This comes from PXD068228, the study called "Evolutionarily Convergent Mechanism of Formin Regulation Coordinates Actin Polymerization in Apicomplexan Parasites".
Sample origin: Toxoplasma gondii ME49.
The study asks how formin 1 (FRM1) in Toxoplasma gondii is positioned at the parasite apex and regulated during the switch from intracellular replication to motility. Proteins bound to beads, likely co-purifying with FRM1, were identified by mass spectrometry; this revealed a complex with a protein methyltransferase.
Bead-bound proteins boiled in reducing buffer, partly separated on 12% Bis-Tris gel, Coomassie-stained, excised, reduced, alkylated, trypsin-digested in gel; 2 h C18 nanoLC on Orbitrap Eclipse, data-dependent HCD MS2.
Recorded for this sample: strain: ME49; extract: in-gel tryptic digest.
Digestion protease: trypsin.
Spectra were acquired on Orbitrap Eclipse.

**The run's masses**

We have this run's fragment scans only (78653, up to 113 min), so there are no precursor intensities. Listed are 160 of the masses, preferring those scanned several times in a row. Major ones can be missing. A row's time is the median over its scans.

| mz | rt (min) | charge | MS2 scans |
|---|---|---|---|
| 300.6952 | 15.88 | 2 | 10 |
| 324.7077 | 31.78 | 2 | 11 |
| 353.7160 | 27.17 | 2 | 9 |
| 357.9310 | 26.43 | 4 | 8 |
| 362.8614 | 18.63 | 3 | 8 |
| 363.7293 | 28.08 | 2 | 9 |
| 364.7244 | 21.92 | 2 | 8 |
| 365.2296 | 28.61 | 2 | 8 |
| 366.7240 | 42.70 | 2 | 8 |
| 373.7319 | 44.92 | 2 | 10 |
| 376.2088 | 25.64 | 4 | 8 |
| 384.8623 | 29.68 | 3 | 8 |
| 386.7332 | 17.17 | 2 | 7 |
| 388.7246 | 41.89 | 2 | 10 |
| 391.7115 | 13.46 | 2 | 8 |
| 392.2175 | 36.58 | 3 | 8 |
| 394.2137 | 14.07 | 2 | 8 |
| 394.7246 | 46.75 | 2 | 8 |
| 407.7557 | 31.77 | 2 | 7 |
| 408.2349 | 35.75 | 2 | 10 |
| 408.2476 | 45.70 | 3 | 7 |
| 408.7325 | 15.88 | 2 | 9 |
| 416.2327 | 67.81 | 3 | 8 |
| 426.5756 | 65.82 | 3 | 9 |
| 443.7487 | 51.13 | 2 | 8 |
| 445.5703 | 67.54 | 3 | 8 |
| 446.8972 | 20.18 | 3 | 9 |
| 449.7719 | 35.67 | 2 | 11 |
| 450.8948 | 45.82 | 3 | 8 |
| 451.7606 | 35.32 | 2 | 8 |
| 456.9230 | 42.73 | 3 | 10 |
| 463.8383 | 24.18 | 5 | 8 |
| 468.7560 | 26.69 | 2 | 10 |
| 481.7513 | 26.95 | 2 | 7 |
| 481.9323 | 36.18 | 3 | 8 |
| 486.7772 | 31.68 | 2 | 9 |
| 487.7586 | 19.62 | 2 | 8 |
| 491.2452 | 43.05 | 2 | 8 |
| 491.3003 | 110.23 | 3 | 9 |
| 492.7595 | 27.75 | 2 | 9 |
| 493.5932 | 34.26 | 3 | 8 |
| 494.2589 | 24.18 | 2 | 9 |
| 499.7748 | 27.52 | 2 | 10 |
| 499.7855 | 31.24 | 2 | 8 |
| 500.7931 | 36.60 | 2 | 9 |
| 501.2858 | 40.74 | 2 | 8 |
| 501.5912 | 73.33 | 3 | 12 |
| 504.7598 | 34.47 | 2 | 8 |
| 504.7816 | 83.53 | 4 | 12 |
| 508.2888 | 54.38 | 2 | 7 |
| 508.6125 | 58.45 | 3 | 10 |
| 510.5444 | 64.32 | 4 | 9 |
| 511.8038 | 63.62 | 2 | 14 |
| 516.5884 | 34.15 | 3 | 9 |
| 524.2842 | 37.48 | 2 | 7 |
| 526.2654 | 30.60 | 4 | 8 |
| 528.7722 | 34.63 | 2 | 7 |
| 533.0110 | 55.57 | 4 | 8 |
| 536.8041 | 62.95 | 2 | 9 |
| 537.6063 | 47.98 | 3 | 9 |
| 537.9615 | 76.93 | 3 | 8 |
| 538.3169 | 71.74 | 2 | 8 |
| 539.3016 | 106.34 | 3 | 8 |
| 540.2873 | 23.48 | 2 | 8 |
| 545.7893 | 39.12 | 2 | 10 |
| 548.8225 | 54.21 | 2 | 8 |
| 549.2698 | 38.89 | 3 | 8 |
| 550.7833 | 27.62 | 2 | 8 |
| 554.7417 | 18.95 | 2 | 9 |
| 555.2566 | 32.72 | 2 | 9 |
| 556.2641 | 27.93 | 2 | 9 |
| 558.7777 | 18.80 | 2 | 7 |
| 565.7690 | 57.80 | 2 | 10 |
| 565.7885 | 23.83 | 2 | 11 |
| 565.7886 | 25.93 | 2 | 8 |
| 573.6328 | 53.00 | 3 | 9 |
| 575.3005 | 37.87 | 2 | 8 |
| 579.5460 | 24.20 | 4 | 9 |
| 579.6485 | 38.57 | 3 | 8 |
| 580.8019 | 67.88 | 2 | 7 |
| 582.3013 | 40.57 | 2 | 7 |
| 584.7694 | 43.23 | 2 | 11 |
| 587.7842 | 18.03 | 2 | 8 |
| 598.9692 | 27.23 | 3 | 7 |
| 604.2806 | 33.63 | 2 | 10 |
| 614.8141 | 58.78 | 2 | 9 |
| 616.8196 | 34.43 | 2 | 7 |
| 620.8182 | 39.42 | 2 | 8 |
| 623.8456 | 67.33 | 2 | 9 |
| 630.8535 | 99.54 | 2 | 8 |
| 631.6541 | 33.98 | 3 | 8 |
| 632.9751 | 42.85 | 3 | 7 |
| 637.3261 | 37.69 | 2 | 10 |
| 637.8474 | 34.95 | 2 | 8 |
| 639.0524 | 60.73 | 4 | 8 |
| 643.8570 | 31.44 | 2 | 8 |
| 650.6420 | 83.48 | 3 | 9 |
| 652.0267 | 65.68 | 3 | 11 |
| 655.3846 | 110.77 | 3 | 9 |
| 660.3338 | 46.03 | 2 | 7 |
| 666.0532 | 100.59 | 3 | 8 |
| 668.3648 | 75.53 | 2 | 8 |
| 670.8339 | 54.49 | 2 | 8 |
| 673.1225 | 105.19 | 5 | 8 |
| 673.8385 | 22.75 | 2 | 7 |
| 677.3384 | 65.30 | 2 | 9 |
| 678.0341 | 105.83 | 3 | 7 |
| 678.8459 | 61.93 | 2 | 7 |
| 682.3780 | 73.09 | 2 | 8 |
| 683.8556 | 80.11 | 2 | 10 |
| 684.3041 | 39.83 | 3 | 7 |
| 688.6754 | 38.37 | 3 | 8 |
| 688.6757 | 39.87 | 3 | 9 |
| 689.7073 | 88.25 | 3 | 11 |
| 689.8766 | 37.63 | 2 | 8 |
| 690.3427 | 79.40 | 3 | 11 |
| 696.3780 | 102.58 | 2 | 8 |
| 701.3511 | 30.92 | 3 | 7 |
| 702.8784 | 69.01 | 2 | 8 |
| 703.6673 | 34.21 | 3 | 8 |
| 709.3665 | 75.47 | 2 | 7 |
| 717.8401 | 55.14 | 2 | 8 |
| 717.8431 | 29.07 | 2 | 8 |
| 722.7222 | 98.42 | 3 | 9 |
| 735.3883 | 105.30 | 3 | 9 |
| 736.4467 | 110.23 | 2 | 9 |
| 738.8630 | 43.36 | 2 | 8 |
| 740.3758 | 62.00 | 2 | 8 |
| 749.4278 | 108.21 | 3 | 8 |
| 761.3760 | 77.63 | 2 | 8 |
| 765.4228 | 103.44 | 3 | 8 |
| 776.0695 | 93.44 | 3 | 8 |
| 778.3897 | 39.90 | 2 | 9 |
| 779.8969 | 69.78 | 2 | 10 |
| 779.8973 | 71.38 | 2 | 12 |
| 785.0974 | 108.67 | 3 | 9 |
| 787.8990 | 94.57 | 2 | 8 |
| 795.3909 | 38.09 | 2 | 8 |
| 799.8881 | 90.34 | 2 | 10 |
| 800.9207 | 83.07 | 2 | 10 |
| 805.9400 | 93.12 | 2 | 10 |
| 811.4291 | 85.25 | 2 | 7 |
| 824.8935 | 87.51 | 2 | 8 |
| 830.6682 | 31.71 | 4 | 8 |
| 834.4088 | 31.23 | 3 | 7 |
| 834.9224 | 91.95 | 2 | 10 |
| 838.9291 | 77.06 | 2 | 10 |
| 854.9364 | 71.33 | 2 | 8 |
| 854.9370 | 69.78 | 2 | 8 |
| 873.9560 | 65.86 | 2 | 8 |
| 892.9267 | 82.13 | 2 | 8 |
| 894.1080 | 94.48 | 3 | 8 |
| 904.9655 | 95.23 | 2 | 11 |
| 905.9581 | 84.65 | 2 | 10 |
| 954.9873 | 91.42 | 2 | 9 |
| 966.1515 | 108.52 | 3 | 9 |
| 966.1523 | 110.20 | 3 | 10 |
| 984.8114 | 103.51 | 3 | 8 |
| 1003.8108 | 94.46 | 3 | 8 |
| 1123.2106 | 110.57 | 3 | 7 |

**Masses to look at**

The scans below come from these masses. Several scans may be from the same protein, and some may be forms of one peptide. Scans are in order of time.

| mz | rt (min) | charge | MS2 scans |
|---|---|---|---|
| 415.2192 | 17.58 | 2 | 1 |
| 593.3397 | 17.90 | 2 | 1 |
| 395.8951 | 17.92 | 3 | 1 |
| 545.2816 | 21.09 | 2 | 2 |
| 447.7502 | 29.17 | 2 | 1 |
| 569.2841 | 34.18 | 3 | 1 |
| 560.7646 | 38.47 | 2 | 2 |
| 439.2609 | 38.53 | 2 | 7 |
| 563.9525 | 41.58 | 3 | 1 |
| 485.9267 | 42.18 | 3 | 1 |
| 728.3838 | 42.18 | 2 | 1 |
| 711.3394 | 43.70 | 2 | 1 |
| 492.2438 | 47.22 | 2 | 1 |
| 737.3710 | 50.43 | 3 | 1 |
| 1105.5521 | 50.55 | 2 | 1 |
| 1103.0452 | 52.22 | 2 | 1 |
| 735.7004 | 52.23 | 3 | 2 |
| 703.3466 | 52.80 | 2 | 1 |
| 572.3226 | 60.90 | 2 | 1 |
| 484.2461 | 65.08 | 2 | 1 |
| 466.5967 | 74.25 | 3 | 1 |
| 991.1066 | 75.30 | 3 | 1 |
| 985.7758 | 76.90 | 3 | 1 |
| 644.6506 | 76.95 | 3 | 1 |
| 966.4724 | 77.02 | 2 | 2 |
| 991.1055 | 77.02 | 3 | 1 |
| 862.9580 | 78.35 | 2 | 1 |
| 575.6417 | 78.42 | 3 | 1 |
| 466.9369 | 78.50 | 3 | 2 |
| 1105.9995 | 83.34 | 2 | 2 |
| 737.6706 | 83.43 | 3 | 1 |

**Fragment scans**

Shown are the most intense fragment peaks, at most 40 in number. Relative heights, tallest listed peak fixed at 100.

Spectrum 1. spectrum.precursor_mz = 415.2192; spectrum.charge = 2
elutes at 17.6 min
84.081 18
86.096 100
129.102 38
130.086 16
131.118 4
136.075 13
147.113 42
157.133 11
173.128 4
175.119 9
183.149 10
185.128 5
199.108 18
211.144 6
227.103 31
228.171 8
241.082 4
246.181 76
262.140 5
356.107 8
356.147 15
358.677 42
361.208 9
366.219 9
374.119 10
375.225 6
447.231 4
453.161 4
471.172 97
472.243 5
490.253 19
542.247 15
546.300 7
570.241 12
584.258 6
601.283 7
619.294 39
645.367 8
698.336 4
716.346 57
Fragment matches:
147.113 y1 +K
246.181 y2 +V
361.208 y3 +D
490.253 y4 +E
619.294 y5 +E
716.346 y6 +P
358.677 y6 2+
211.144 b2 +LP
584.258 b5 +EED
129.102 y1-H2O
130.086 y1-NH3
228.171 y2-H2O
472.243 y4-H2O
601.283 y5-H2O
698.336 y6-H2O
183.149 a2
199.108 int. PE-CO
227.103 int. PE
356.107 int. EED-H2O
356.147 int. PEE
374.119 int. EED
471.172 int. PEED
570.241 int. PEEDV
84.081 imm. K-NH3
86.096 imm. L/I
Interpretation: LPEEDVK
Posterior probability: 0.99

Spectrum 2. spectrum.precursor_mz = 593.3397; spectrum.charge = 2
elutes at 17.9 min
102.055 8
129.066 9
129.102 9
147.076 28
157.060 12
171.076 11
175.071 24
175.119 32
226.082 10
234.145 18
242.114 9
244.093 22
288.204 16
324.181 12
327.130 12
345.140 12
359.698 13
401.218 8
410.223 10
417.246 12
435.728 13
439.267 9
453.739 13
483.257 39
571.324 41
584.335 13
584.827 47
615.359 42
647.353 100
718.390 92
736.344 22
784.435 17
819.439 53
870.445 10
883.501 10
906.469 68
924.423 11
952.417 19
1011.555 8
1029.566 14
Fragment matches:
175.119 y1 +R
615.359 y6
1029.566 y10
571.324 b5
784.435 b8 +GGV
883.501 b9 +V
1011.555 b10 +Q
439.267 b4-NH3
584.335 parent-H2O 2+
584.827 parent-NH3 2+
Interpretation: RTVVDGGVVQR
Posterior probability: 0.99

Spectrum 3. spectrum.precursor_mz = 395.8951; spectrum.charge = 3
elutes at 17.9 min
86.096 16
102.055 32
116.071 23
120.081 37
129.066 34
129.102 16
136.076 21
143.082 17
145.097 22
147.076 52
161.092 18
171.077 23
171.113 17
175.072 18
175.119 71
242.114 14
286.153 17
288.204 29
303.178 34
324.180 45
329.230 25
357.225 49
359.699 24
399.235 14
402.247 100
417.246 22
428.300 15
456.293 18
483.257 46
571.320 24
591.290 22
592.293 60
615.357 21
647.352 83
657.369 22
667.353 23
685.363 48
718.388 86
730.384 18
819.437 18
Same neutral mass as scan 2, at another charge and at about the same time. Shared peaks include scan 2's b5, y1 and y6.
Fragment matches:
175.119 y1 +R
303.178 y2 +Q
402.247 y3 +V
615.357 y6 +GGV
730.384 y7 +D
357.225 b3 +RTV
456.293 b4 +V
571.320 b5 +D
685.363 b7 +GG
286.153 y2-NH3
667.353 b7-H2O
329.230 a3
428.300 a4
657.369 a7
Interpretation: RTVVDGGVVQR
Posterior probability: 0.99

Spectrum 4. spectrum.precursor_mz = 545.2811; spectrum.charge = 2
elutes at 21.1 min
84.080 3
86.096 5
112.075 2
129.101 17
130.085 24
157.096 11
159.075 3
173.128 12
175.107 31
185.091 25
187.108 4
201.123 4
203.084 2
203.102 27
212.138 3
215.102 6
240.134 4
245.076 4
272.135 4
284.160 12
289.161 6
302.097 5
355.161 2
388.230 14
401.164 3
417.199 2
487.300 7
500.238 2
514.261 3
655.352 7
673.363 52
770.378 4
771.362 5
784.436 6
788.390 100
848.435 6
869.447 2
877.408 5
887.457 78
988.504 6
Fragment matches:
289.161 y2 +NR
388.230 y3 +V
487.300 y4 +V
673.363 y6 +EG
788.390 y7 +D
887.457 y8 +V
988.504 y9 +T
203.102 b2 +TT
417.199 b4 +VD
272.135 y2-NH3
655.352 y6-H2O
770.378 y7-H2O
771.362 y7-NH3
869.447 y8-H2O
185.091 b2-H2O
284.160 b3-H2O
175.107 a2
129.101 int. GV-CO
157.096 int. GV
173.128 int. TV-CO
187.108 int. VD-CO
201.123 int. TV
215.102 int. VD
245.076 int. DE
302.097 int. DEG
401.164 int. VDEG
Interpretation: TTVDEGVVNR
Posterior probability: 0.99

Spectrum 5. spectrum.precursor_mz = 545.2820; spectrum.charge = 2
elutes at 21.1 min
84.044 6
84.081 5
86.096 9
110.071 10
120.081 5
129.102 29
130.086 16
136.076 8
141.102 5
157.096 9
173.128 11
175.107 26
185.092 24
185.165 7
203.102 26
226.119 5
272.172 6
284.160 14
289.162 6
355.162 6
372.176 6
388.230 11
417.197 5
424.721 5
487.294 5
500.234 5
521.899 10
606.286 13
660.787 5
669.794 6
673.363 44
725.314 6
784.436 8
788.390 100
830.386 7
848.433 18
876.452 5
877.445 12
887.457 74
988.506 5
The same precursor as scan 4 and at about the same time. The peaks in common include that scan's b4, y2, y3, y4, y6, y7, y8 and y9.
Fragment matches:
289.162 y2 +NR
388.230 y3 +V
487.294 y4 +V
673.363 y6 +EG
788.390 y7 +D
887.457 y8 +V
988.506 y9 +T
203.102 b2 +TT
417.197 b4 +VD
185.092 b2-H2O
284.160 b3-H2O
175.107 a2
129.102 int. GV-CO
157.096 int. GV
84.044 imm. E-H2O
Interpretation: TTVDEGVVNR
Posterior probability: 0.99

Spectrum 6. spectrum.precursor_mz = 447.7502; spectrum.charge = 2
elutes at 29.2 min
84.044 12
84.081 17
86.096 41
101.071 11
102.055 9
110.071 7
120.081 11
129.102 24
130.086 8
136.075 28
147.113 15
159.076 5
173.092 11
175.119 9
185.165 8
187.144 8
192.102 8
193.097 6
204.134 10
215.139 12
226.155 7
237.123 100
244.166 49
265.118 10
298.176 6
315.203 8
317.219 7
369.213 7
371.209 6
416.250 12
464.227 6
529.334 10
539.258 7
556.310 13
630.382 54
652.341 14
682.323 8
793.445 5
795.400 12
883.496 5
Fragment matches:
147.113 y1 +K
244.166 y2 +P
315.203 y3 +A
416.250 y4 +T
529.334 y5 +L
630.382 y6 +T
793.445 y7 +Y
265.118 b2 +TY
129.102 y1-H2O
130.086 y1-NH3
226.155 y2-H2O
298.176 y3-NH3
237.123 a2
173.092 int. TA
187.144 int. TL-CO
215.139 int. TL
84.081 imm. K-NH3
86.096 imm. L/I
136.075 imm. Y
Interpretation: TYTLTAPK
Posterior probability: 0.99

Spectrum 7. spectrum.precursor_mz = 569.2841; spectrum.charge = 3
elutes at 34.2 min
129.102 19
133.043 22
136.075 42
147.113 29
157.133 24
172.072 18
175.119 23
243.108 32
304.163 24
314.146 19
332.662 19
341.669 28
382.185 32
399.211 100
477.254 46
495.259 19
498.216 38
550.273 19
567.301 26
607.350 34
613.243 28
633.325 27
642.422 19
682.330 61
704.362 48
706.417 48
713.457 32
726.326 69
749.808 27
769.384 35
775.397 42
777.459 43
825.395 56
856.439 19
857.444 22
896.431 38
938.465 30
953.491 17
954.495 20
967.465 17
Fragment matches:
147.113 y1 +K
607.350 y5
706.417 y6 +V
777.459 y7 +A
399.211 b3 +QRN
567.301 b5 +PA
682.330 b6 +D
341.669 b6 2+
129.102 y1-H2O
642.422 y6-CH4SO
713.457 y7-CH4SO
382.185 b3-NH3
550.273 b5-NH3
332.662 b6-H2O 2+
133.043 imm. C(cam)
Interpretation: QRNPADSC[Carbamidomethyl]AVM[Oxidation]ITVK
Posterior probability: 0.99

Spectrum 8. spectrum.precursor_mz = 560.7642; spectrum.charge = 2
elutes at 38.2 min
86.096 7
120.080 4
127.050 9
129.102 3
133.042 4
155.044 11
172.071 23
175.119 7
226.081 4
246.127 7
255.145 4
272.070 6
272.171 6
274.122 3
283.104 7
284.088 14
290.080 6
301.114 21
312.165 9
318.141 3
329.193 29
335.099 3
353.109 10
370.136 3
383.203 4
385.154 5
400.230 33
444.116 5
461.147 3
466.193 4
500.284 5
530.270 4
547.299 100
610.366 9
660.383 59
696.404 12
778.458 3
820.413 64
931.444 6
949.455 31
Fragment matches:
175.119 y1 +R
272.171 y2 +P
329.193 y3 +G
400.230 y4 +A
547.299 y5 +F
660.383 y6 +I
820.413 y7 +C[Carbamidomethyl]
949.455 y8 +E
172.071 b2 +GN
301.114 b3 +E
461.147 b4 +C[Carbamidomethyl]
255.145 y2-NH3
312.165 y3-NH3
383.203 y4-NH3
530.270 y5-NH3
931.444 y8-H2O
155.044 b2-NH3
283.104 b3-H2O
284.088 b3-NH3
444.116 b4-NH3
246.127 int. C[Carbamidomethyl]I-CO
272.070 int. EC[Carbamidomethyl]-H2O
274.122 int. C[Carbamidomethyl]I
290.080 int. EC[Carbamidomethyl]
86.096 imm. L/I
120.080 imm. F
133.042 imm. C(cam)
Interpretation: GNEC[Carbamidomethyl]IFAGPR
Posterior probability: 0.99

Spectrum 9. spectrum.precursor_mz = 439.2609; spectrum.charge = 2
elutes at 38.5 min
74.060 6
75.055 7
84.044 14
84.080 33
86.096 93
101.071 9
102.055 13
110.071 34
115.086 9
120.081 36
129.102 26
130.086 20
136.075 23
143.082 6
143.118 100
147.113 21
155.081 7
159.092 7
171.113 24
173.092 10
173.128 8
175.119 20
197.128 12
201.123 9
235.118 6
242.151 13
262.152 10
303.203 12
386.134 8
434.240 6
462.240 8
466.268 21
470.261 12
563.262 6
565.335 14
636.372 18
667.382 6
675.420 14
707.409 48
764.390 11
Fragment matches:
147.113 y1 +K
303.203 y3 +GV
466.268 y4 +Y
565.335 y5 +V
636.372 y6 +A
707.409 y7 +A
171.113 b2 +GI
242.151 b3 +A
129.102 y1-H2O
130.086 y1-NH3
143.118 a2
115.086 int. AA-CO
143.082 int. AA
84.080 imm. K-NH3
86.096 imm. L/I
136.075 imm. Y
Interpretation: GIAAVYGVK
Posterior probability: 0.99

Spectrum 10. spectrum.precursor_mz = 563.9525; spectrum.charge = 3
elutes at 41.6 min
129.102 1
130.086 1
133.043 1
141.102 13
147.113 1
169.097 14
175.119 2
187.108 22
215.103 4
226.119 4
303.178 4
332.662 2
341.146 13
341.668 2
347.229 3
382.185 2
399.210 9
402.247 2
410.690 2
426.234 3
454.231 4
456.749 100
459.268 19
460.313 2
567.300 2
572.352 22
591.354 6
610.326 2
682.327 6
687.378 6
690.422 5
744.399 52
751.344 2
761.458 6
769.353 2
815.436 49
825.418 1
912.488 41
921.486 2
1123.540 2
Against scan 7, this peptide measures about 15.99 Da lighter. The peaks in common include scan 7's b3, b5, b6, b6 2+ and y1. Moved by the same mass: scan 7's y5 to 591.354, y6 to 690.422, y7 to 761.458.
Fragment matches:
147.113 y1 +K
347.229 y3 +TV
460.313 y4 +I
591.354 y5 +M
690.422 y6 +V
761.458 y7 +A
921.486 y8 +C[Carbamidomethyl]
1123.540 y10 +DS
399.210 b3 +QRN
567.300 b5 +PA
682.327 b6 +D
341.668 b6 2+
769.353 b7 +S
129.102 y1-H2O
130.086 y1-NH3
382.185 b3-NH3
332.662 b6-H2O 2+
751.344 b7-H2O
133.043 imm. C(cam)
Interpretation: QRNPADSC[Carbamidomethyl]AVMITVK
Posterior probability: 0.90
Probably co-isolated: DVPAGDIGVGAR/2 at m/z 563.80, with y1 175.119, b2 215.103, y3 303.178, y4 402.247, y5 459.268, y6 572.352, y7 687.378, y8 744.399, y9 815.436, y10 912.488

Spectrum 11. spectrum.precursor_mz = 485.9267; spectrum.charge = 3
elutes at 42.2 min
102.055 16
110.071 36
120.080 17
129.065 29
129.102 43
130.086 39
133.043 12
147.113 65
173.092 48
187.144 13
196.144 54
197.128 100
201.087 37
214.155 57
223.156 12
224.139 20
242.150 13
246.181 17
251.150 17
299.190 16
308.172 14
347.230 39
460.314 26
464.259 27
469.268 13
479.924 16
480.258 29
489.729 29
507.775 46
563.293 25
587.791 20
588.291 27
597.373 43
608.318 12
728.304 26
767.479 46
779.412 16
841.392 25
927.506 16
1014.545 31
Fragment matches:
147.113 y1 +K
246.181 y2 +V
347.230 y3 +T
460.314 y4 +I
597.373 y5 +H
299.190 y5 2+
767.479 y7 +GI
927.506 y8 +C[Carbamidomethyl]
464.259 y8 2+
1014.545 y9 +S
507.775 y9 2+
242.150 b2 +QI
129.102 y1-H2O
130.086 y1-NH3
563.293 y10-H2O 2+
224.139 b2-H2O
728.304 b7-H2O
841.392 b8-H2O
489.729 b9-H2O 2+
214.155 a2
479.924 parent-H2O 3+
173.092 int. AE-CO
201.087 int. AE
223.156 int. IH-CO
251.150 int. IH
308.172 int. GIH
102.055 imm. E
110.071 imm. H
133.043 imm. C(cam)
Interpretation: QIAESC[Carbamidomethyl]GIHITVK
Posterior probability: 0.99

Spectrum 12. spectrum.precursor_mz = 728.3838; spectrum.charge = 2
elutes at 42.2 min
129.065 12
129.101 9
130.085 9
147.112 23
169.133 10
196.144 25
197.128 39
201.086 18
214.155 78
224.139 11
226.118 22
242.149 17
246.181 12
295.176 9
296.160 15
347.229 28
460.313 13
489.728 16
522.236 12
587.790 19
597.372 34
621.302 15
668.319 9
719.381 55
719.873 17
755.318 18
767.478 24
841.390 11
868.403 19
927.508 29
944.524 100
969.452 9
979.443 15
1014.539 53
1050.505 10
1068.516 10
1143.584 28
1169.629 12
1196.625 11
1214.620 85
The same neutral mass as scan 11, in a different charge state and at about the same time. Shared peaks include scan 11's y1, y2, y3, y4, y5, y7, y8 and y9.
Fragment matches:
147.112 y1 +K
246.181 y2 +V
347.229 y3 +T
460.313 y4 +I
597.372 y5 +H
767.478 y7 +GI
927.508 y8 +C[Carbamidomethyl]
1014.539 y9 +S
1143.584 y10 +E
1214.620 y11 +A
242.149 b2 +QI
129.101 y1-H2O
130.085 y1-NH3
224.139 b2-H2O
295.176 b3-H2O
296.160 b3-NH3
841.390 b8-H2O
489.728 b9-H2O 2+
214.155 a2
719.381 parent-H2O 2+
719.873 parent-NH3 2+
201.086 int. AE
Interpretation: QIAESC[Carbamidomethyl]GIHITVK
Posterior probability: 0.99

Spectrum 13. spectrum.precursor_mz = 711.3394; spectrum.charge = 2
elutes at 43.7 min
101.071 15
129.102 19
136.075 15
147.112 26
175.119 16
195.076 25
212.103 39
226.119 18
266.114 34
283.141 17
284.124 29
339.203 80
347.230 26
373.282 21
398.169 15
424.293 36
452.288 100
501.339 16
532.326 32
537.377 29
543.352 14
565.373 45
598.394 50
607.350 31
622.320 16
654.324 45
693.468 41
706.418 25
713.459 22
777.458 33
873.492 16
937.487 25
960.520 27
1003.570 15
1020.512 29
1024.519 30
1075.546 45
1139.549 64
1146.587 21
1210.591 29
Compared with scan 7, the neutral mass is about 284.17 Da lighter. Recurring here: that scan's y1, y5, y6 and y7. Moved by the same mass: scan 7's b5 to 283.141 (b3 here), b6 to 398.169 (b4 here).
Fragment matches:
147.112 y1 +K
347.230 y3 +TV
607.350 y5 +M[Oxidation]I
706.418 y6 +V
777.458 y7 +A
937.487 y8 +C[Carbamidomethyl]
1024.519 y9 +S
1139.549 y10 +D
1210.591 y11 +A
654.324 y12 2+ +P
212.103 b2 +NP
283.141 b3 +A
398.169 b4 +D
129.102 y1-H2O
543.352 y5-CH4SO
713.459 y7-CH4SO
873.492 y8-CH4SO
960.520 y9-CH4SO
1075.546 y10-CH4SO
1146.587 y11-CH4SO
622.320 y12-CH4SO 2+
195.076 b2-NH3
266.114 b3-NH3
284.124 int. PAD
Interpretation: NPADSC[Carbamidomethyl]AVM[Oxidation]ITVK
Posterior probability: 0.99

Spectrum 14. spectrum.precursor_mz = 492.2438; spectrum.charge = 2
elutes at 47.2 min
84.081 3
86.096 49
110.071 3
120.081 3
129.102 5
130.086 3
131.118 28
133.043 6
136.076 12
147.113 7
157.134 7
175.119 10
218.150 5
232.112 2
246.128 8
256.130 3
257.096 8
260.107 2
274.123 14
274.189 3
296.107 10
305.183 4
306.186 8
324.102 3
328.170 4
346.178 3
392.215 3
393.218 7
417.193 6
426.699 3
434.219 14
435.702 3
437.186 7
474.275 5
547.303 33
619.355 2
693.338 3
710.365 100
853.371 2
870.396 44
Fragment matches:
175.119 y1 +R
274.189 y2 +V
434.219 y3 +C[Carbamidomethyl]
547.303 y4 +L
710.365 y5 +Y
870.396 y6 +C[Carbamidomethyl]
435.702 y6 2+
274.123 b2 +LC[Carbamidomethyl]
437.186 b3 +Y
417.193 y3-NH3
693.338 y5-NH3
853.371 y6-NH3
246.128 a2
232.112 int. C[Carbamidomethyl]V-CO
260.107 int. C[Carbamidomethyl]V
296.107 int. C[Carbamidomethyl]Y-CO
324.102 int. C[Carbamidomethyl]Y
86.096 imm. L/I
133.043 imm. C(cam)
136.076 imm. Y
Interpretation: LC[Carbamidomethyl]YLC[Carbamidomethyl]VR
Posterior probability: 0.99

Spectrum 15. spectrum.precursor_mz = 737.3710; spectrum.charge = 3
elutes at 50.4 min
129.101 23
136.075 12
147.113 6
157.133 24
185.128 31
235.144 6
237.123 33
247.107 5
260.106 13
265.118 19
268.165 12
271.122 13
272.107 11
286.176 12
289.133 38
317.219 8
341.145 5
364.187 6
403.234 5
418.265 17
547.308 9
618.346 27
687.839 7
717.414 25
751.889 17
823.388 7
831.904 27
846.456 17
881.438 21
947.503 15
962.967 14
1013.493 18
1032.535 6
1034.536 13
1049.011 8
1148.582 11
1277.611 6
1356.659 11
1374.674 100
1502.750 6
Fragment matches:
147.113 y1 +K
317.219 y3 +GL
418.265 y4 +T
547.308 y5 +E
618.346 y6 +A
717.414 y7 +V
846.456 y8 +E
947.503 y9 +T
1034.536 y10 +S
1148.582 y11 +N
1277.611 y12 +E
1374.674 y13 +P
687.839 y13 2+
751.889 y14 2+ +K
831.904 y15 2+ +C[Carbamidomethyl]
881.438 y16 2+ +V
962.967 y17 2+ +Y
1013.493 y18 2+ +T
1049.011 y19 2+ +A
185.128 b2 +LA
286.176 b3 +T
129.101 y1-H2O
1356.659 y13-H2O
268.165 b3-H2O
157.133 a2
237.123 int. TY-CO
247.107 int. TY-H2O
260.106 int. VC[Carbamidomethyl]
265.118 int. TY
289.133 int. C[Carbamidomethyl]K
341.145 int. PEN
364.187 int. TYV
136.075 imm. Y
Interpretation: LATYVC[Carbamidomethyl]KPENSTEVAETGLK
Posterior probability: 0.99

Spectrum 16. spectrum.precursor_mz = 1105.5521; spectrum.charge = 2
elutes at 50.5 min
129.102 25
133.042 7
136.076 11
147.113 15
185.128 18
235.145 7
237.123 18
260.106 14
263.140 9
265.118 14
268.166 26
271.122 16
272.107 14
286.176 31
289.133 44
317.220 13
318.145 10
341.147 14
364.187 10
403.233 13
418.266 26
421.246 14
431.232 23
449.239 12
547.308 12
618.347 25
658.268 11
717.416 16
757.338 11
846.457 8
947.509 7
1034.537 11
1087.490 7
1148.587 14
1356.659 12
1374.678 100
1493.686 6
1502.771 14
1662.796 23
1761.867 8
Same neutral mass as scan 15, in a different charge state and at about the same time. Shared peaks include that scan's y5, y6, y7, y8, y9, y10, y11 and y13.
Fragment matches:
147.113 y1 +K
317.220 y3 +GL
418.266 y4 +T
547.308 y5 +E
618.347 y6 +A
717.416 y7 +V
846.457 y8 +E
947.509 y9 +T
1034.537 y10 +S
1148.587 y11 +N
1374.678 y13 +PE
1502.771 y14 +K
1662.796 y15 +C[Carbamidomethyl]
1761.867 y16 +V
185.128 b2 +LA
286.176 b3 +T
449.239 b4 +Y
1493.686 b13
129.102 y1-H2O
1356.659 y13-H2O
268.166 b3-H2O
431.232 b4-H2O
421.246 a4
235.145 int. YV-CO
237.123 int. TY-CO
260.106 int. VC[Carbamidomethyl]
263.140 int. YV
265.118 int. TY
289.133 int. C[Carbamidomethyl]K
341.147 int. PEN
364.187 int. TYV
658.268 int. PENSTE
133.042 imm. C(cam)
136.076 imm. Y
Interpretation: LATYVC[Carbamidomethyl]KPENSTEVAETGLK
Posterior probability: 0.99

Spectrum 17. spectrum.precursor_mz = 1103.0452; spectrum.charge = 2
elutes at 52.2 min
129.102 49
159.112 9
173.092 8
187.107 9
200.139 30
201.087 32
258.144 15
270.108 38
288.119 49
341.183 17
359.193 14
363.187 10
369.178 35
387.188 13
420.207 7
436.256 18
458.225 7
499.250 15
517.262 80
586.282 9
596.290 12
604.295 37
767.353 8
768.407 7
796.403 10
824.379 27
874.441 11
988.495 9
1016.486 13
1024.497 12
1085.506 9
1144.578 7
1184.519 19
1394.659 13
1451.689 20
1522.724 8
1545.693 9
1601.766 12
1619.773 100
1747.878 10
Fragment matches:
363.187 y3 +SEK
420.207 y4 +G
517.262 y5 +P
604.295 y6 +S
767.353 y7 +Y
824.379 y8 +G
1024.497 y10 +SL
1184.519 y11 +C[Carbamidomethyl]
1394.659 y13 +PI
1451.689 y14 +G
1522.724 y15 +A
1619.773 y16 +P
1747.878 y17 +K
874.441 y17 2+
201.087 b2 +AE
288.119 b3 +S
387.188 b4 +V
458.225 b5 +A
129.102 y1-H2O
258.144 y2-H2O
499.250 y5-H2O
586.282 y6-H2O
1601.766 y16-H2O
270.108 b3-H2O
369.178 b4-H2O
173.092 a2
359.193 a4
159.112 int. SV-CO
187.107 int. SV
200.139 int. AK
436.256 int. PAGPI
596.290 int. PAGPIC[Carbamidomethyl]
Interpretation: AESVAKPAGPIC[Carbamidomethyl]SLGYSPGSEK
Posterior probability: 0.99

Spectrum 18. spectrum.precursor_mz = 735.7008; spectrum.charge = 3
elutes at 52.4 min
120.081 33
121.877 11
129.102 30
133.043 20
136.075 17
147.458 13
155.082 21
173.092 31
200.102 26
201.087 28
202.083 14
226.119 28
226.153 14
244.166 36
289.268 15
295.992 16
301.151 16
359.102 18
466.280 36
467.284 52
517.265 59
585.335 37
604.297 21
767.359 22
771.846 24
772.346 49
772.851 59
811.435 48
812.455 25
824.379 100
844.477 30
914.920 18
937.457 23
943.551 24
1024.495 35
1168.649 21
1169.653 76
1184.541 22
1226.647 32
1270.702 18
Same neutral mass as scan 17, at another charge and at about the same time. The peaks in common include scan 17's b2, y5, y6, y7, y8, y10 and y11.
Fragment matches:
517.265 y5
604.297 y6 +S
767.359 y7 +Y
824.379 y8 +G
937.457 y9 +L
1024.495 y10 +S
1184.541 y11 +C[Carbamidomethyl]
201.087 b2 +AE
811.435 b9
129.102 y1-H2O
173.092 a2
226.119 int. PAG
133.043 imm. C(cam)
136.075 imm. Y
Interpretation: AESVAKPAGPIC[Carbamidomethyl]SLGYSPGSEK
Posterior probability: 0.90

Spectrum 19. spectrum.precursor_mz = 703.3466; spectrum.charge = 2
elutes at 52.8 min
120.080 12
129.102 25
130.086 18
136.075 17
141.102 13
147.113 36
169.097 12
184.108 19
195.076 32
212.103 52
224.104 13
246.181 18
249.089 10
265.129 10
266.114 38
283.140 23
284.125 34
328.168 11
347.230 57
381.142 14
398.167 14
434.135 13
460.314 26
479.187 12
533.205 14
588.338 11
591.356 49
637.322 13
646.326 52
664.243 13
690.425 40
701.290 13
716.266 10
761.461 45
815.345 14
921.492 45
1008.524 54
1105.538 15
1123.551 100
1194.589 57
Relative to scan 13, the neutral mass is about 15.99 Da lighter. Recurring here: that scan's b2, b3, b4, y1 and y3. Shifted by that mass: scan 13's y5 to 591.356, y6 to 690.425, y7 to 761.461, y8 to 921.492, y9 to 1008.524.
Fragment matches:
147.113 y1 +K
246.181 y2 +V
347.230 y3 +T
460.314 y4 +I
591.356 y5 +M
690.425 y6 +V
761.461 y7 +A
921.492 y8 +C[Carbamidomethyl]
1008.524 y9 +S
1123.551 y10 +D
1194.589 y11 +A
646.326 y12 2+ +P
212.103 b2 +NP
283.140 b3 +A
398.167 b4 +D
716.266 b7 +SC[Carbamidomethyl]A
815.345 b8 +V
129.102 y1-H2O
130.086 y1-NH3
1105.538 y10-H2O
637.322 y12-H2O 2+
195.076 b2-NH3
265.129 b3-H2O
266.114 b3-NH3
381.142 b4-NH3
184.108 a2
141.102 int. PA-CO
169.097 int. PA
284.125 int. PAD
434.135 int. ADSC[Carbamidomethyl]
Interpretation: NPADSC[Carbamidomethyl]AVMITVK
Posterior probability: 0.99

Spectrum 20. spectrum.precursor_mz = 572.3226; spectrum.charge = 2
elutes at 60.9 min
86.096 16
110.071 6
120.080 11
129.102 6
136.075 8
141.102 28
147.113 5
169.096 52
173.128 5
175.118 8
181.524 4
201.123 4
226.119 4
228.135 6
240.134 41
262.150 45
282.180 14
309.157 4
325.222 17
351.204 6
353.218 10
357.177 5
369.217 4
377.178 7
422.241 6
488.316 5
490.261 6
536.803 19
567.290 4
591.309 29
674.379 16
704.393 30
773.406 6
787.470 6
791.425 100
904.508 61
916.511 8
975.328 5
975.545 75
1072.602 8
Fragment matches:
175.118 y1 +R
262.150 y2 +S
377.178 y3 +D
490.261 y4 +I
591.309 y5 +T
704.393 y6 +L
791.425 y7 +S
904.508 y8 +L
975.545 y9 +A
1072.602 y10 +P
536.803 y10 2+
169.096 b2 +AP
240.134 b3 +A
353.218 b4 +L
422.241 b5-H2O
141.102 a2
325.222 a4
173.128 int. LS-CO
201.123 int. LS
282.180 int. PAL
86.096 imm. L/I
Interpretation: APALSLTIDSR
Posterior probability: 0.99

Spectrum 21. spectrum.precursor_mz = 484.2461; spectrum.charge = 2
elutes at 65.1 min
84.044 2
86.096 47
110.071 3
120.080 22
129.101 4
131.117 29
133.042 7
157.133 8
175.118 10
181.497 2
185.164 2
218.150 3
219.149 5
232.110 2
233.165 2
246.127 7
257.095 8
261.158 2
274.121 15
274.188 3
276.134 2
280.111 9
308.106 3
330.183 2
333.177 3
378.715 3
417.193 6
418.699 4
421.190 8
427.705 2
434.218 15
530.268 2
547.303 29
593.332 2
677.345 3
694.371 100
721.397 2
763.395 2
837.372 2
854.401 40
Fragment matches:
175.118 y1 +R
274.188 y2 +V
434.218 y3 +C[Carbamidomethyl]
547.303 y4 +L
694.371 y5 +F
854.401 y6 +C[Carbamidomethyl]
427.705 y6 2+
274.121 b2 +LC[Carbamidomethyl]
421.190 b3 +F
417.193 y3-NH3
677.345 y5-NH3
837.372 y6-NH3
246.127 a2
233.165 int. FL-CO
261.158 int. FL
280.111 int. C[Carbamidomethyl]F-CO
308.106 int. C[Carbamidomethyl]F
86.096 imm. L/I
120.080 imm. F
133.042 imm. C(cam)
Interpretation: LC[Carbamidomethyl]FLC[Carbamidomethyl]VR
Posterior probability: 0.99

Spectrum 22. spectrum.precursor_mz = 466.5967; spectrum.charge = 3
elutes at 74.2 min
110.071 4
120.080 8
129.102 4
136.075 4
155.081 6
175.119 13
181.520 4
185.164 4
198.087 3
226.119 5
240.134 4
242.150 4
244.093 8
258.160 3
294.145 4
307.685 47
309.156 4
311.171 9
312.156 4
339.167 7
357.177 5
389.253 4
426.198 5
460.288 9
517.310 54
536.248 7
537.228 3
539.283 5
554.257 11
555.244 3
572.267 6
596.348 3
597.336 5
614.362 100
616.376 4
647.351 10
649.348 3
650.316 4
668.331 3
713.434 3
Fragment matches:
175.119 y1 +R
389.253 y3 +TL
460.288 y4 +A
517.310 y5 +G
614.362 y6 +P
307.685 y6 2+
713.434 y7 +V
244.093 b2 +EN
357.177 b3 +L
572.267 b5 +QS
596.348 y6-H2O
597.336 y6-NH3
339.167 b3-H2O
554.257 b5-H2O
555.244 b5-NH3
668.331 b6-NH3
155.081 int. PG
226.119 int. PGA
242.150 int. LQ
Interpretation: ENLQSLVPGATLR
Posterior probability: 0.99

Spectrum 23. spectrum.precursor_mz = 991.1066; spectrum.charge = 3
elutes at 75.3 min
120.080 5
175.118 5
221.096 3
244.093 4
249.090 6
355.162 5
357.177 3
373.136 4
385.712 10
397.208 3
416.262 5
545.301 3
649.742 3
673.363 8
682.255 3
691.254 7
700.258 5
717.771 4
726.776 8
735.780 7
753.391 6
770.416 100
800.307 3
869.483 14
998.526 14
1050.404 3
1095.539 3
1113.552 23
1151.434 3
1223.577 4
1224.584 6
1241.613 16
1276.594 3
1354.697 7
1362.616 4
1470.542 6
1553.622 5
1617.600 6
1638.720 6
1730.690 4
Fragment matches:
175.118 y1 +R
416.262 y3 +LQ
545.301 y4 +E
673.363 y6 +GA
770.416 y7 +P
385.712 y7 2+
869.483 y8 +V
998.526 y9 +E
1113.552 y10 +D
1241.613 y11 +Q
1354.697 y12 +L
249.090 b2 +M[Oxidation]T
700.258 b12 2+
1470.542 b13 +A
735.780 b13 2+
1617.600 b14 +F
1730.690 b15 +L
753.391 y7-NH3
1095.539 y10-H2O
1224.584 y11-NH3
691.254 b12-H2O 2+
726.776 b13-H2O 2+
1553.622 b14-CH4SO
800.307 b14-H2O 2+
221.096 a2
244.093 int. QD
355.162 int. PGAE
357.177 int. LQD
373.136 int. QDE
120.080 imm. F
Interpretation: M[Oxidation]TGDSC[Carbamidomethyl]DTREETAFLQDEVPGAELQR
Posterior probability: 0.99

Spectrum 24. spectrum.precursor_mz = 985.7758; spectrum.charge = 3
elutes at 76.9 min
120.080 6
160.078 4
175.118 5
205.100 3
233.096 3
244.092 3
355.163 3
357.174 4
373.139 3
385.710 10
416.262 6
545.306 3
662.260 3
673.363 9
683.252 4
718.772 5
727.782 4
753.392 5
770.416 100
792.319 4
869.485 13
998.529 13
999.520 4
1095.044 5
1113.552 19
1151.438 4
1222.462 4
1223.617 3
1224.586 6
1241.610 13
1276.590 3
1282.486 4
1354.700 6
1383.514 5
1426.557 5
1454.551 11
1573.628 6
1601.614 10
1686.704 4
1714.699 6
Relative to scan 23, this peptide measures about 15.99 Da lighter. Recurring here: that scan's y6, y7, y7 2+, y8, y9, y10, y11 and y12. Shifted by that mass, divided by the ion's charge: scan 23's b2 to 233.096, b13 to 1454.551, b13 2+ to 727.782, b14 to 1601.614, b15 to 1714.699.
Fragment matches:
175.118 y1 +R
416.262 y3 +LQ
545.306 y4 +E
673.363 y6 +GA
770.416 y7 +P
385.710 y7 2+
869.485 y8 +V
998.529 y9 +E
1113.552 y10 +D
1241.610 y11 +Q
1354.700 y12 +L
1095.044 y19 2+
233.096 b2 +MT
1383.514 b12
1454.551 b13 +A
727.782 b13 2+
1601.614 b14 +F
1714.699 b15 +L
753.392 y7-NH3
1223.617 y11-H2O
1224.586 y11-NH3
683.252 b12-H2O 2+
718.772 b13-H2O 2+
792.319 b14-H2O 2+
205.100 a2
1426.557 a13
1573.628 a14
1686.704 a15
244.092 int. QD
355.163 int. PGAE
357.174 int. LQD
120.080 imm. F
Interpretation: MTGDSC[Carbamidomethyl]DTREETAFLQDEVPGAELQR
Posterior probability: 0.99

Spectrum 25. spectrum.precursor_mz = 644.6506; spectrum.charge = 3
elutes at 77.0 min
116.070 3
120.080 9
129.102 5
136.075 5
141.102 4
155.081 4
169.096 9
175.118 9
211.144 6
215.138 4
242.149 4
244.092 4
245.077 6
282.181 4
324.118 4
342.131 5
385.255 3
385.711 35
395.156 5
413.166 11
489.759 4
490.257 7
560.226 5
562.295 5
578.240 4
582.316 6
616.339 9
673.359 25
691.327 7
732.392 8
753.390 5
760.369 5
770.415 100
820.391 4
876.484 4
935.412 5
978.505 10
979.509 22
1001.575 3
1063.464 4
Against scan 24, this peptide measures about 1023.38 Da lighter. The peaks in common include scan 24's y1, y6, y7 and y7 2+. Shifted by that mass: scan 24's b14 to 578.240 (b5 here), b15 to 691.327 (b6 here).
Fragment matches:
175.118 y1 +R
616.339 y5
673.359 y6 +G
770.415 y7 +P
385.711 y7 2+
578.240 b5
691.327 b6 +L
1063.464 b9 +QDE
753.390 y7-NH3
342.131 b3-H2O
413.166 b4-H2O
560.226 b5-H2O
155.081 int. PG
242.149 int. LQ
244.092 int. QD
245.077 int. DE
120.080 imm. F
Interpretation: EETAFLQDEVPGAELQR
Posterior probability: 0.90

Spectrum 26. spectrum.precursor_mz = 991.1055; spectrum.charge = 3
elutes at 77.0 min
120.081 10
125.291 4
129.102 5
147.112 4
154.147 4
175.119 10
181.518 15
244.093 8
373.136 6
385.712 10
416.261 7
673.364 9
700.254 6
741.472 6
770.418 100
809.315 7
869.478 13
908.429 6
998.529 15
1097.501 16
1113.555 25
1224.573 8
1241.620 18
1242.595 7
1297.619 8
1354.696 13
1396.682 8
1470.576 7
The same precursor as scan 23, but 2 min later. Recurring here: that scan's y6, y7, y7 2+, y8, y9, y10, y11 and y12.
Fragment matches:
175.119 y1 +R
416.261 y3 +LQ
673.364 y6 +GAE
770.418 y7 +P
385.712 y7 2+
869.478 y8 +V
998.529 y9 +E
1113.555 y10 +D
1241.620 y11 +Q
1354.696 y12 +L
700.254 b12 2+
809.315 b14 2+ +AF
1224.573 y11-NH3
244.093 int. QD
373.136 int. QDE
120.081 imm. F
Interpretation: M[Oxidation]TGDSC[Carbamidomethyl]DTREETAFLQDEVPGAELQR
Posterior probability: 0.90

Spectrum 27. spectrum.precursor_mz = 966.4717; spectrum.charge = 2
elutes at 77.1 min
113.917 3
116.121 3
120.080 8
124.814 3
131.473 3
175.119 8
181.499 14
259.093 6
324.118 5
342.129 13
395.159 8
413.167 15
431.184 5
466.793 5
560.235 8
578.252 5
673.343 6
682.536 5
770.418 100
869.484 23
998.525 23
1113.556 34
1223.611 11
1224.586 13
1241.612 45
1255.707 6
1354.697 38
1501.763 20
The same neutral mass as scan 25, in a different charge state and at about the same time. The peaks in common include that scan's b5, y1 and y7.
Fragment matches:
175.119 y1 +R
770.418 y7
869.484 y8 +V
998.525 y9 +E
1113.556 y10 +D
1241.612 y11 +Q
1354.697 y12 +L
1501.763 y13 +F
259.093 b2 +EE
578.252 b5 +TAF
1223.611 y11-H2O
1224.586 y11-NH3
342.129 b3-H2O
413.167 b4-H2O
560.235 b5-H2O
120.080 imm. F
Interpretation: EETAFLQDEVPGAELQR
Posterior probability: 0.99

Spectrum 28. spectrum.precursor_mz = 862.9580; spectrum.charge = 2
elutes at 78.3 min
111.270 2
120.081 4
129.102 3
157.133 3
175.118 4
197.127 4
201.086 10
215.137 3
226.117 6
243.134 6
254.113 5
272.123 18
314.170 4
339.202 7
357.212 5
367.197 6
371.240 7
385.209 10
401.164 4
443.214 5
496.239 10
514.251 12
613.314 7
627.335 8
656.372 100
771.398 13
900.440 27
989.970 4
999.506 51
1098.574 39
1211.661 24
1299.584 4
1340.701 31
Fragment matches:
175.118 y1 +R
371.240 y3 +PV
656.372 y6 +PST
771.398 y7 +D
900.440 y8 +E
999.506 y9 +V
1098.574 y10 +V
1211.661 y11 +L
1340.701 y12 +E
201.086 b2 +EA
272.123 b3 +A
385.209 b4 +I
514.251 b5 +E
627.335 b6 +L
254.113 b3-H2O
367.197 b4-H2O
496.239 b5-H2O
357.212 a4
197.127 int. PV
215.137 int. IE-CO
243.134 int. IE
314.170 int. AIE
401.164 int. DPST
443.214 int. VVED
Interpretation: EAAIELVVEDPSTPVR
Posterior probability: 0.99

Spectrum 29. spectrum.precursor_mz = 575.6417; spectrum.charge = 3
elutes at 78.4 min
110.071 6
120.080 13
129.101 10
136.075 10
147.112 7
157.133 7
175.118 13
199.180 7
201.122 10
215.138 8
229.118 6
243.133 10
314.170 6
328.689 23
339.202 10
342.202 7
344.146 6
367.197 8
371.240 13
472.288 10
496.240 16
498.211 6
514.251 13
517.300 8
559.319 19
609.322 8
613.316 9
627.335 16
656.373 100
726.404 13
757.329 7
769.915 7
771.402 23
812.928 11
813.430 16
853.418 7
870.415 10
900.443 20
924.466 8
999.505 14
Same neutral mass as scan 28, in a different charge state and at about the same time. Recurring here: that scan's b5, b6, y1, y3, y6, y7, y8 and y9.
Fragment matches:
175.118 y1 +R
371.240 y3 +PV
472.288 y4 +T
559.319 y5 +S
656.373 y6 +P
328.689 y6 2+
771.402 y7 +D
900.443 y8 +E
999.505 y9 +V
514.251 b5
627.335 b6 +L
726.404 b7 +V
367.197 b4-H2O
496.240 b5-H2O
609.322 b6-H2O
201.122 int. VE-CO
215.138 int. IE-CO
229.118 int. VE
243.133 int. IE
314.170 int. AIE
342.202 int. ELV
344.146 int. VED
Interpretation: EAAIELVVEDPSTPVR
Posterior probability: 0.99

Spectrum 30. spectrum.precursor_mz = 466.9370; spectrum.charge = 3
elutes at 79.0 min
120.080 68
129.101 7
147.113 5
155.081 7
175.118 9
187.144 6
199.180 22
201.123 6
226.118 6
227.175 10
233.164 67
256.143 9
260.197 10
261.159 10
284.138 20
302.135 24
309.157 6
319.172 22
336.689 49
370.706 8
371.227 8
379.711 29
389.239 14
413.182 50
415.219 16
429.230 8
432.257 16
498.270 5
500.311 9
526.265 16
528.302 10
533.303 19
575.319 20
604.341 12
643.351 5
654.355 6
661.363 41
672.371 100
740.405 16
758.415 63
Fragment matches:
175.118 y1 +R
319.172 y3 +GS
432.257 y4 +L
533.303 y5 +T
604.341 y6 +A
661.363 y7 +G
758.415 y8 +P
379.711 y8 2+
227.175 b2 +LL
429.230 b4 +SD
528.302 b5 +V
740.405 y8-H2O
370.706 y8-H2O 2+
199.180 a2
500.311 a5
226.118 int. PGA
302.135 int. SDV
415.219 int. LSDV
Interpretation: LLSDVLPGATLGSR
Posterior probability: 0.99

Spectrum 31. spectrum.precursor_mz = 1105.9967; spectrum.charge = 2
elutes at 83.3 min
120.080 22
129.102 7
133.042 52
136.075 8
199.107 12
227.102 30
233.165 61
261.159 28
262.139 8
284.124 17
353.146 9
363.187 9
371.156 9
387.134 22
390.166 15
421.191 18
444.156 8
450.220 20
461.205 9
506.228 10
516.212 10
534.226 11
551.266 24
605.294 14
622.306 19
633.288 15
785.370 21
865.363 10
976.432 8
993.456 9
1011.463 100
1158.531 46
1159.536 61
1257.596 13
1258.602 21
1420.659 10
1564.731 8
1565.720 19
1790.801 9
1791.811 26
Fragment matches:
262.139 y2 +DK
363.187 y3 +T
450.220 y4 +S
551.266 y5 +T
622.306 y6 +A
785.370 y7 +Y
1011.463 y9 +PE
506.228 y9 2+
1158.531 y10 +F
1257.596 y11 +V
1420.659 y12 +Y
1564.731 y14 +GS
1790.801 y16 +PE
261.159 b2 +FI
421.191 b3 +C[Carbamidomethyl]
129.102 y1-H2O
993.456 y9-H2O
233.165 a2
199.107 int. PE-CO
227.102 int. PE
284.124 int. PEG
371.156 int. PEGS
387.134 int. C[Carbamidomethyl]PE
390.166 int. PEY
444.156 int. C[Carbamidomethyl]PEG
461.205 int. PEYA
633.288 int. PEGSYV
120.080 imm. F
133.042 imm. C(cam)
136.075 imm. Y
1159.536 y10 M+1
Interpretation: FIC[Carbamidomethyl]PEGSYVFPEYATSTDK
Posterior probability: 0.99

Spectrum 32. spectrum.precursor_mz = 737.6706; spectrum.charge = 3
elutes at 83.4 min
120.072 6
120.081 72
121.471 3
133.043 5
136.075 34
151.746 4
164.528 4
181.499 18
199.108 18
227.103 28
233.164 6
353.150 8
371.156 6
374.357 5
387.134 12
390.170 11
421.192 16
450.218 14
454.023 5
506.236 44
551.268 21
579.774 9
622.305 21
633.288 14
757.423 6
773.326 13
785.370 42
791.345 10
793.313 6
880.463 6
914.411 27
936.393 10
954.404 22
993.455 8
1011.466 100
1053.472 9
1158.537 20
Same neutral mass as scan 31, at another charge and at about the same time. The peaks in common include scan 31's b3, y4, y5, y6, y7, y9, y9 2+ and y10.
Fragment matches:
450.218 y4
551.268 y5 +T
622.305 y6 +A
785.370 y7 +Y
914.411 y8 +E
1011.466 y9 +P
506.236 y9 2+
1158.537 y10 +F
579.774 y10 2+
421.192 b3 +FIC[Carbamidomethyl]
791.345 b7
954.404 b8 +Y
1053.472 b9 +V
993.455 y9-H2O
773.326 b7-H2O
936.393 b8-H2O
233.164 a2
199.108 int. PE-CO
227.103 int. PE
371.156 int. PEGS
387.134 int. C[Carbamidomethyl]PE
390.170 int. PEY
633.288 int. PEGSYV
120.081 imm. F
133.043 imm. C(cam)
136.075 imm. Y
Interpretation: FIC[Carbamidomethyl]PEGSYVFPEYATSTDK
Posterior probability: 0.99

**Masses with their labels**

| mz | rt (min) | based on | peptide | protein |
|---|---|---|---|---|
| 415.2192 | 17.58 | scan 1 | LPEEDVK | SRS44 |
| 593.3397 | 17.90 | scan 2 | RTVVDGGVVQR | SRS44 |
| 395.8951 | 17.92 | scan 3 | RTVVDGGVVQR | SRS44 |
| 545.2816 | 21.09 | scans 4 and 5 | TTVDEGVVNR | SRS44 |
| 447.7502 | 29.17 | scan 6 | TYTLTAPK | SRS44 |
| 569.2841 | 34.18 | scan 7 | QRNPADSC[Carbamidomethyl]AVM[Oxidation]ITVK | SRS44 |
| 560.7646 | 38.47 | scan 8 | GNEC[Carbamidomethyl]IFAGPR | SRS44 |
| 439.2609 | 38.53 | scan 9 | GIAAVYGVK | SRS44 |
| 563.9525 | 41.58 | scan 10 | QRNPADSC[Carbamidomethyl]AVMITVK | SRS44 |
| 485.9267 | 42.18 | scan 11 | QIAESC[Carbamidomethyl]GIHITVK | SRS44 |
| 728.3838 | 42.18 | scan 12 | QIAESC[Carbamidomethyl]GIHITVK | SRS44 |
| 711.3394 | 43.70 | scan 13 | NPADSC[Carbamidomethyl]AVM[Oxidation]ITVK | SRS44 |
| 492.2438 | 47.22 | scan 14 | LC[Carbamidomethyl]YLC[Carbamidomethyl]VR | SRS44 |
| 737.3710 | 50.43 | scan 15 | LATYVC[Carbamidomethyl]KPENSTEVAETGLK | SRS44 |
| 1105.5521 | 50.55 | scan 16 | LATYVC[Carbamidomethyl]KPENSTEVAETGLK | SRS44 |
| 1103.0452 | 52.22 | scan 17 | AESVAKPAGPIC[Carbamidomethyl]SLGYSPGSEK | SRS44 |
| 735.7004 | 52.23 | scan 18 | AESVAKPAGPIC[Carbamidomethyl]SLGYSPGSEK | SRS44 |
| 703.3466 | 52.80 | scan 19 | NPADSC[Carbamidomethyl]AVMITVK | SRS44 |
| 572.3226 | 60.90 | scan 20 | APALSLTIDSR | SRS44 |
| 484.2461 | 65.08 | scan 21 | LC[Carbamidomethyl]FLC[Carbamidomethyl]VR | SRS44 |
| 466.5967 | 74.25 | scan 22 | ENLQSLVPGATLR | SRS44 |
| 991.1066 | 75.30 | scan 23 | M[Oxidation]TGDSC[Carbamidomethyl]DTREETAFLQDEVPGAELQR | SRS44 |
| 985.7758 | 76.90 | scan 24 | MTGDSC[Carbamidomethyl]DTREETAFLQDEVPGAELQR | SRS44 |
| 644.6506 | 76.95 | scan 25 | EETAFLQDEVPGAELQR | SRS44 |
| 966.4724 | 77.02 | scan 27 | EETAFLQDEVPGAELQR | SRS44 |
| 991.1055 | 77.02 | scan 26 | M[Oxidation]TGDSC[Carbamidomethyl]DTREETAFLQDEVPGAELQR | SRS44 |
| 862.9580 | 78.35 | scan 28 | EAAIELVVEDPSTPVR | SRS44 |
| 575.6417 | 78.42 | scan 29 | EAAIELVVEDPSTPVR | SRS44 |
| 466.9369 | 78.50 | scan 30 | LLSDVLPGATLGSR | SRS44 |
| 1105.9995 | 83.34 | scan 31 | FIC[Carbamidomethyl]PEGSYVFPEYATSTDK | SRS44 |
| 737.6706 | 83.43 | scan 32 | FIC[Carbamidomethyl]PEGSYVFPEYATSTDK | SRS44 |

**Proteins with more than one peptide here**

- Scans 1, 2, 3, 4, 5, 6, 7, 8, 9, 10, 11, 12, 13, 14, 15, 16, 17, 18, 19, 20, 21, 22, 23, 24, 25, 26, 27, 28, 29, 30, 31 and 32: 20 peptides of SAG-related sequence SRS44 (SRS44, S8EZL1). These scans cover residues 885-921, 937-958, 978-1008, 1054-1099, 1102-1114, 1118-1139 and 1144-1210 of its 2451 residues.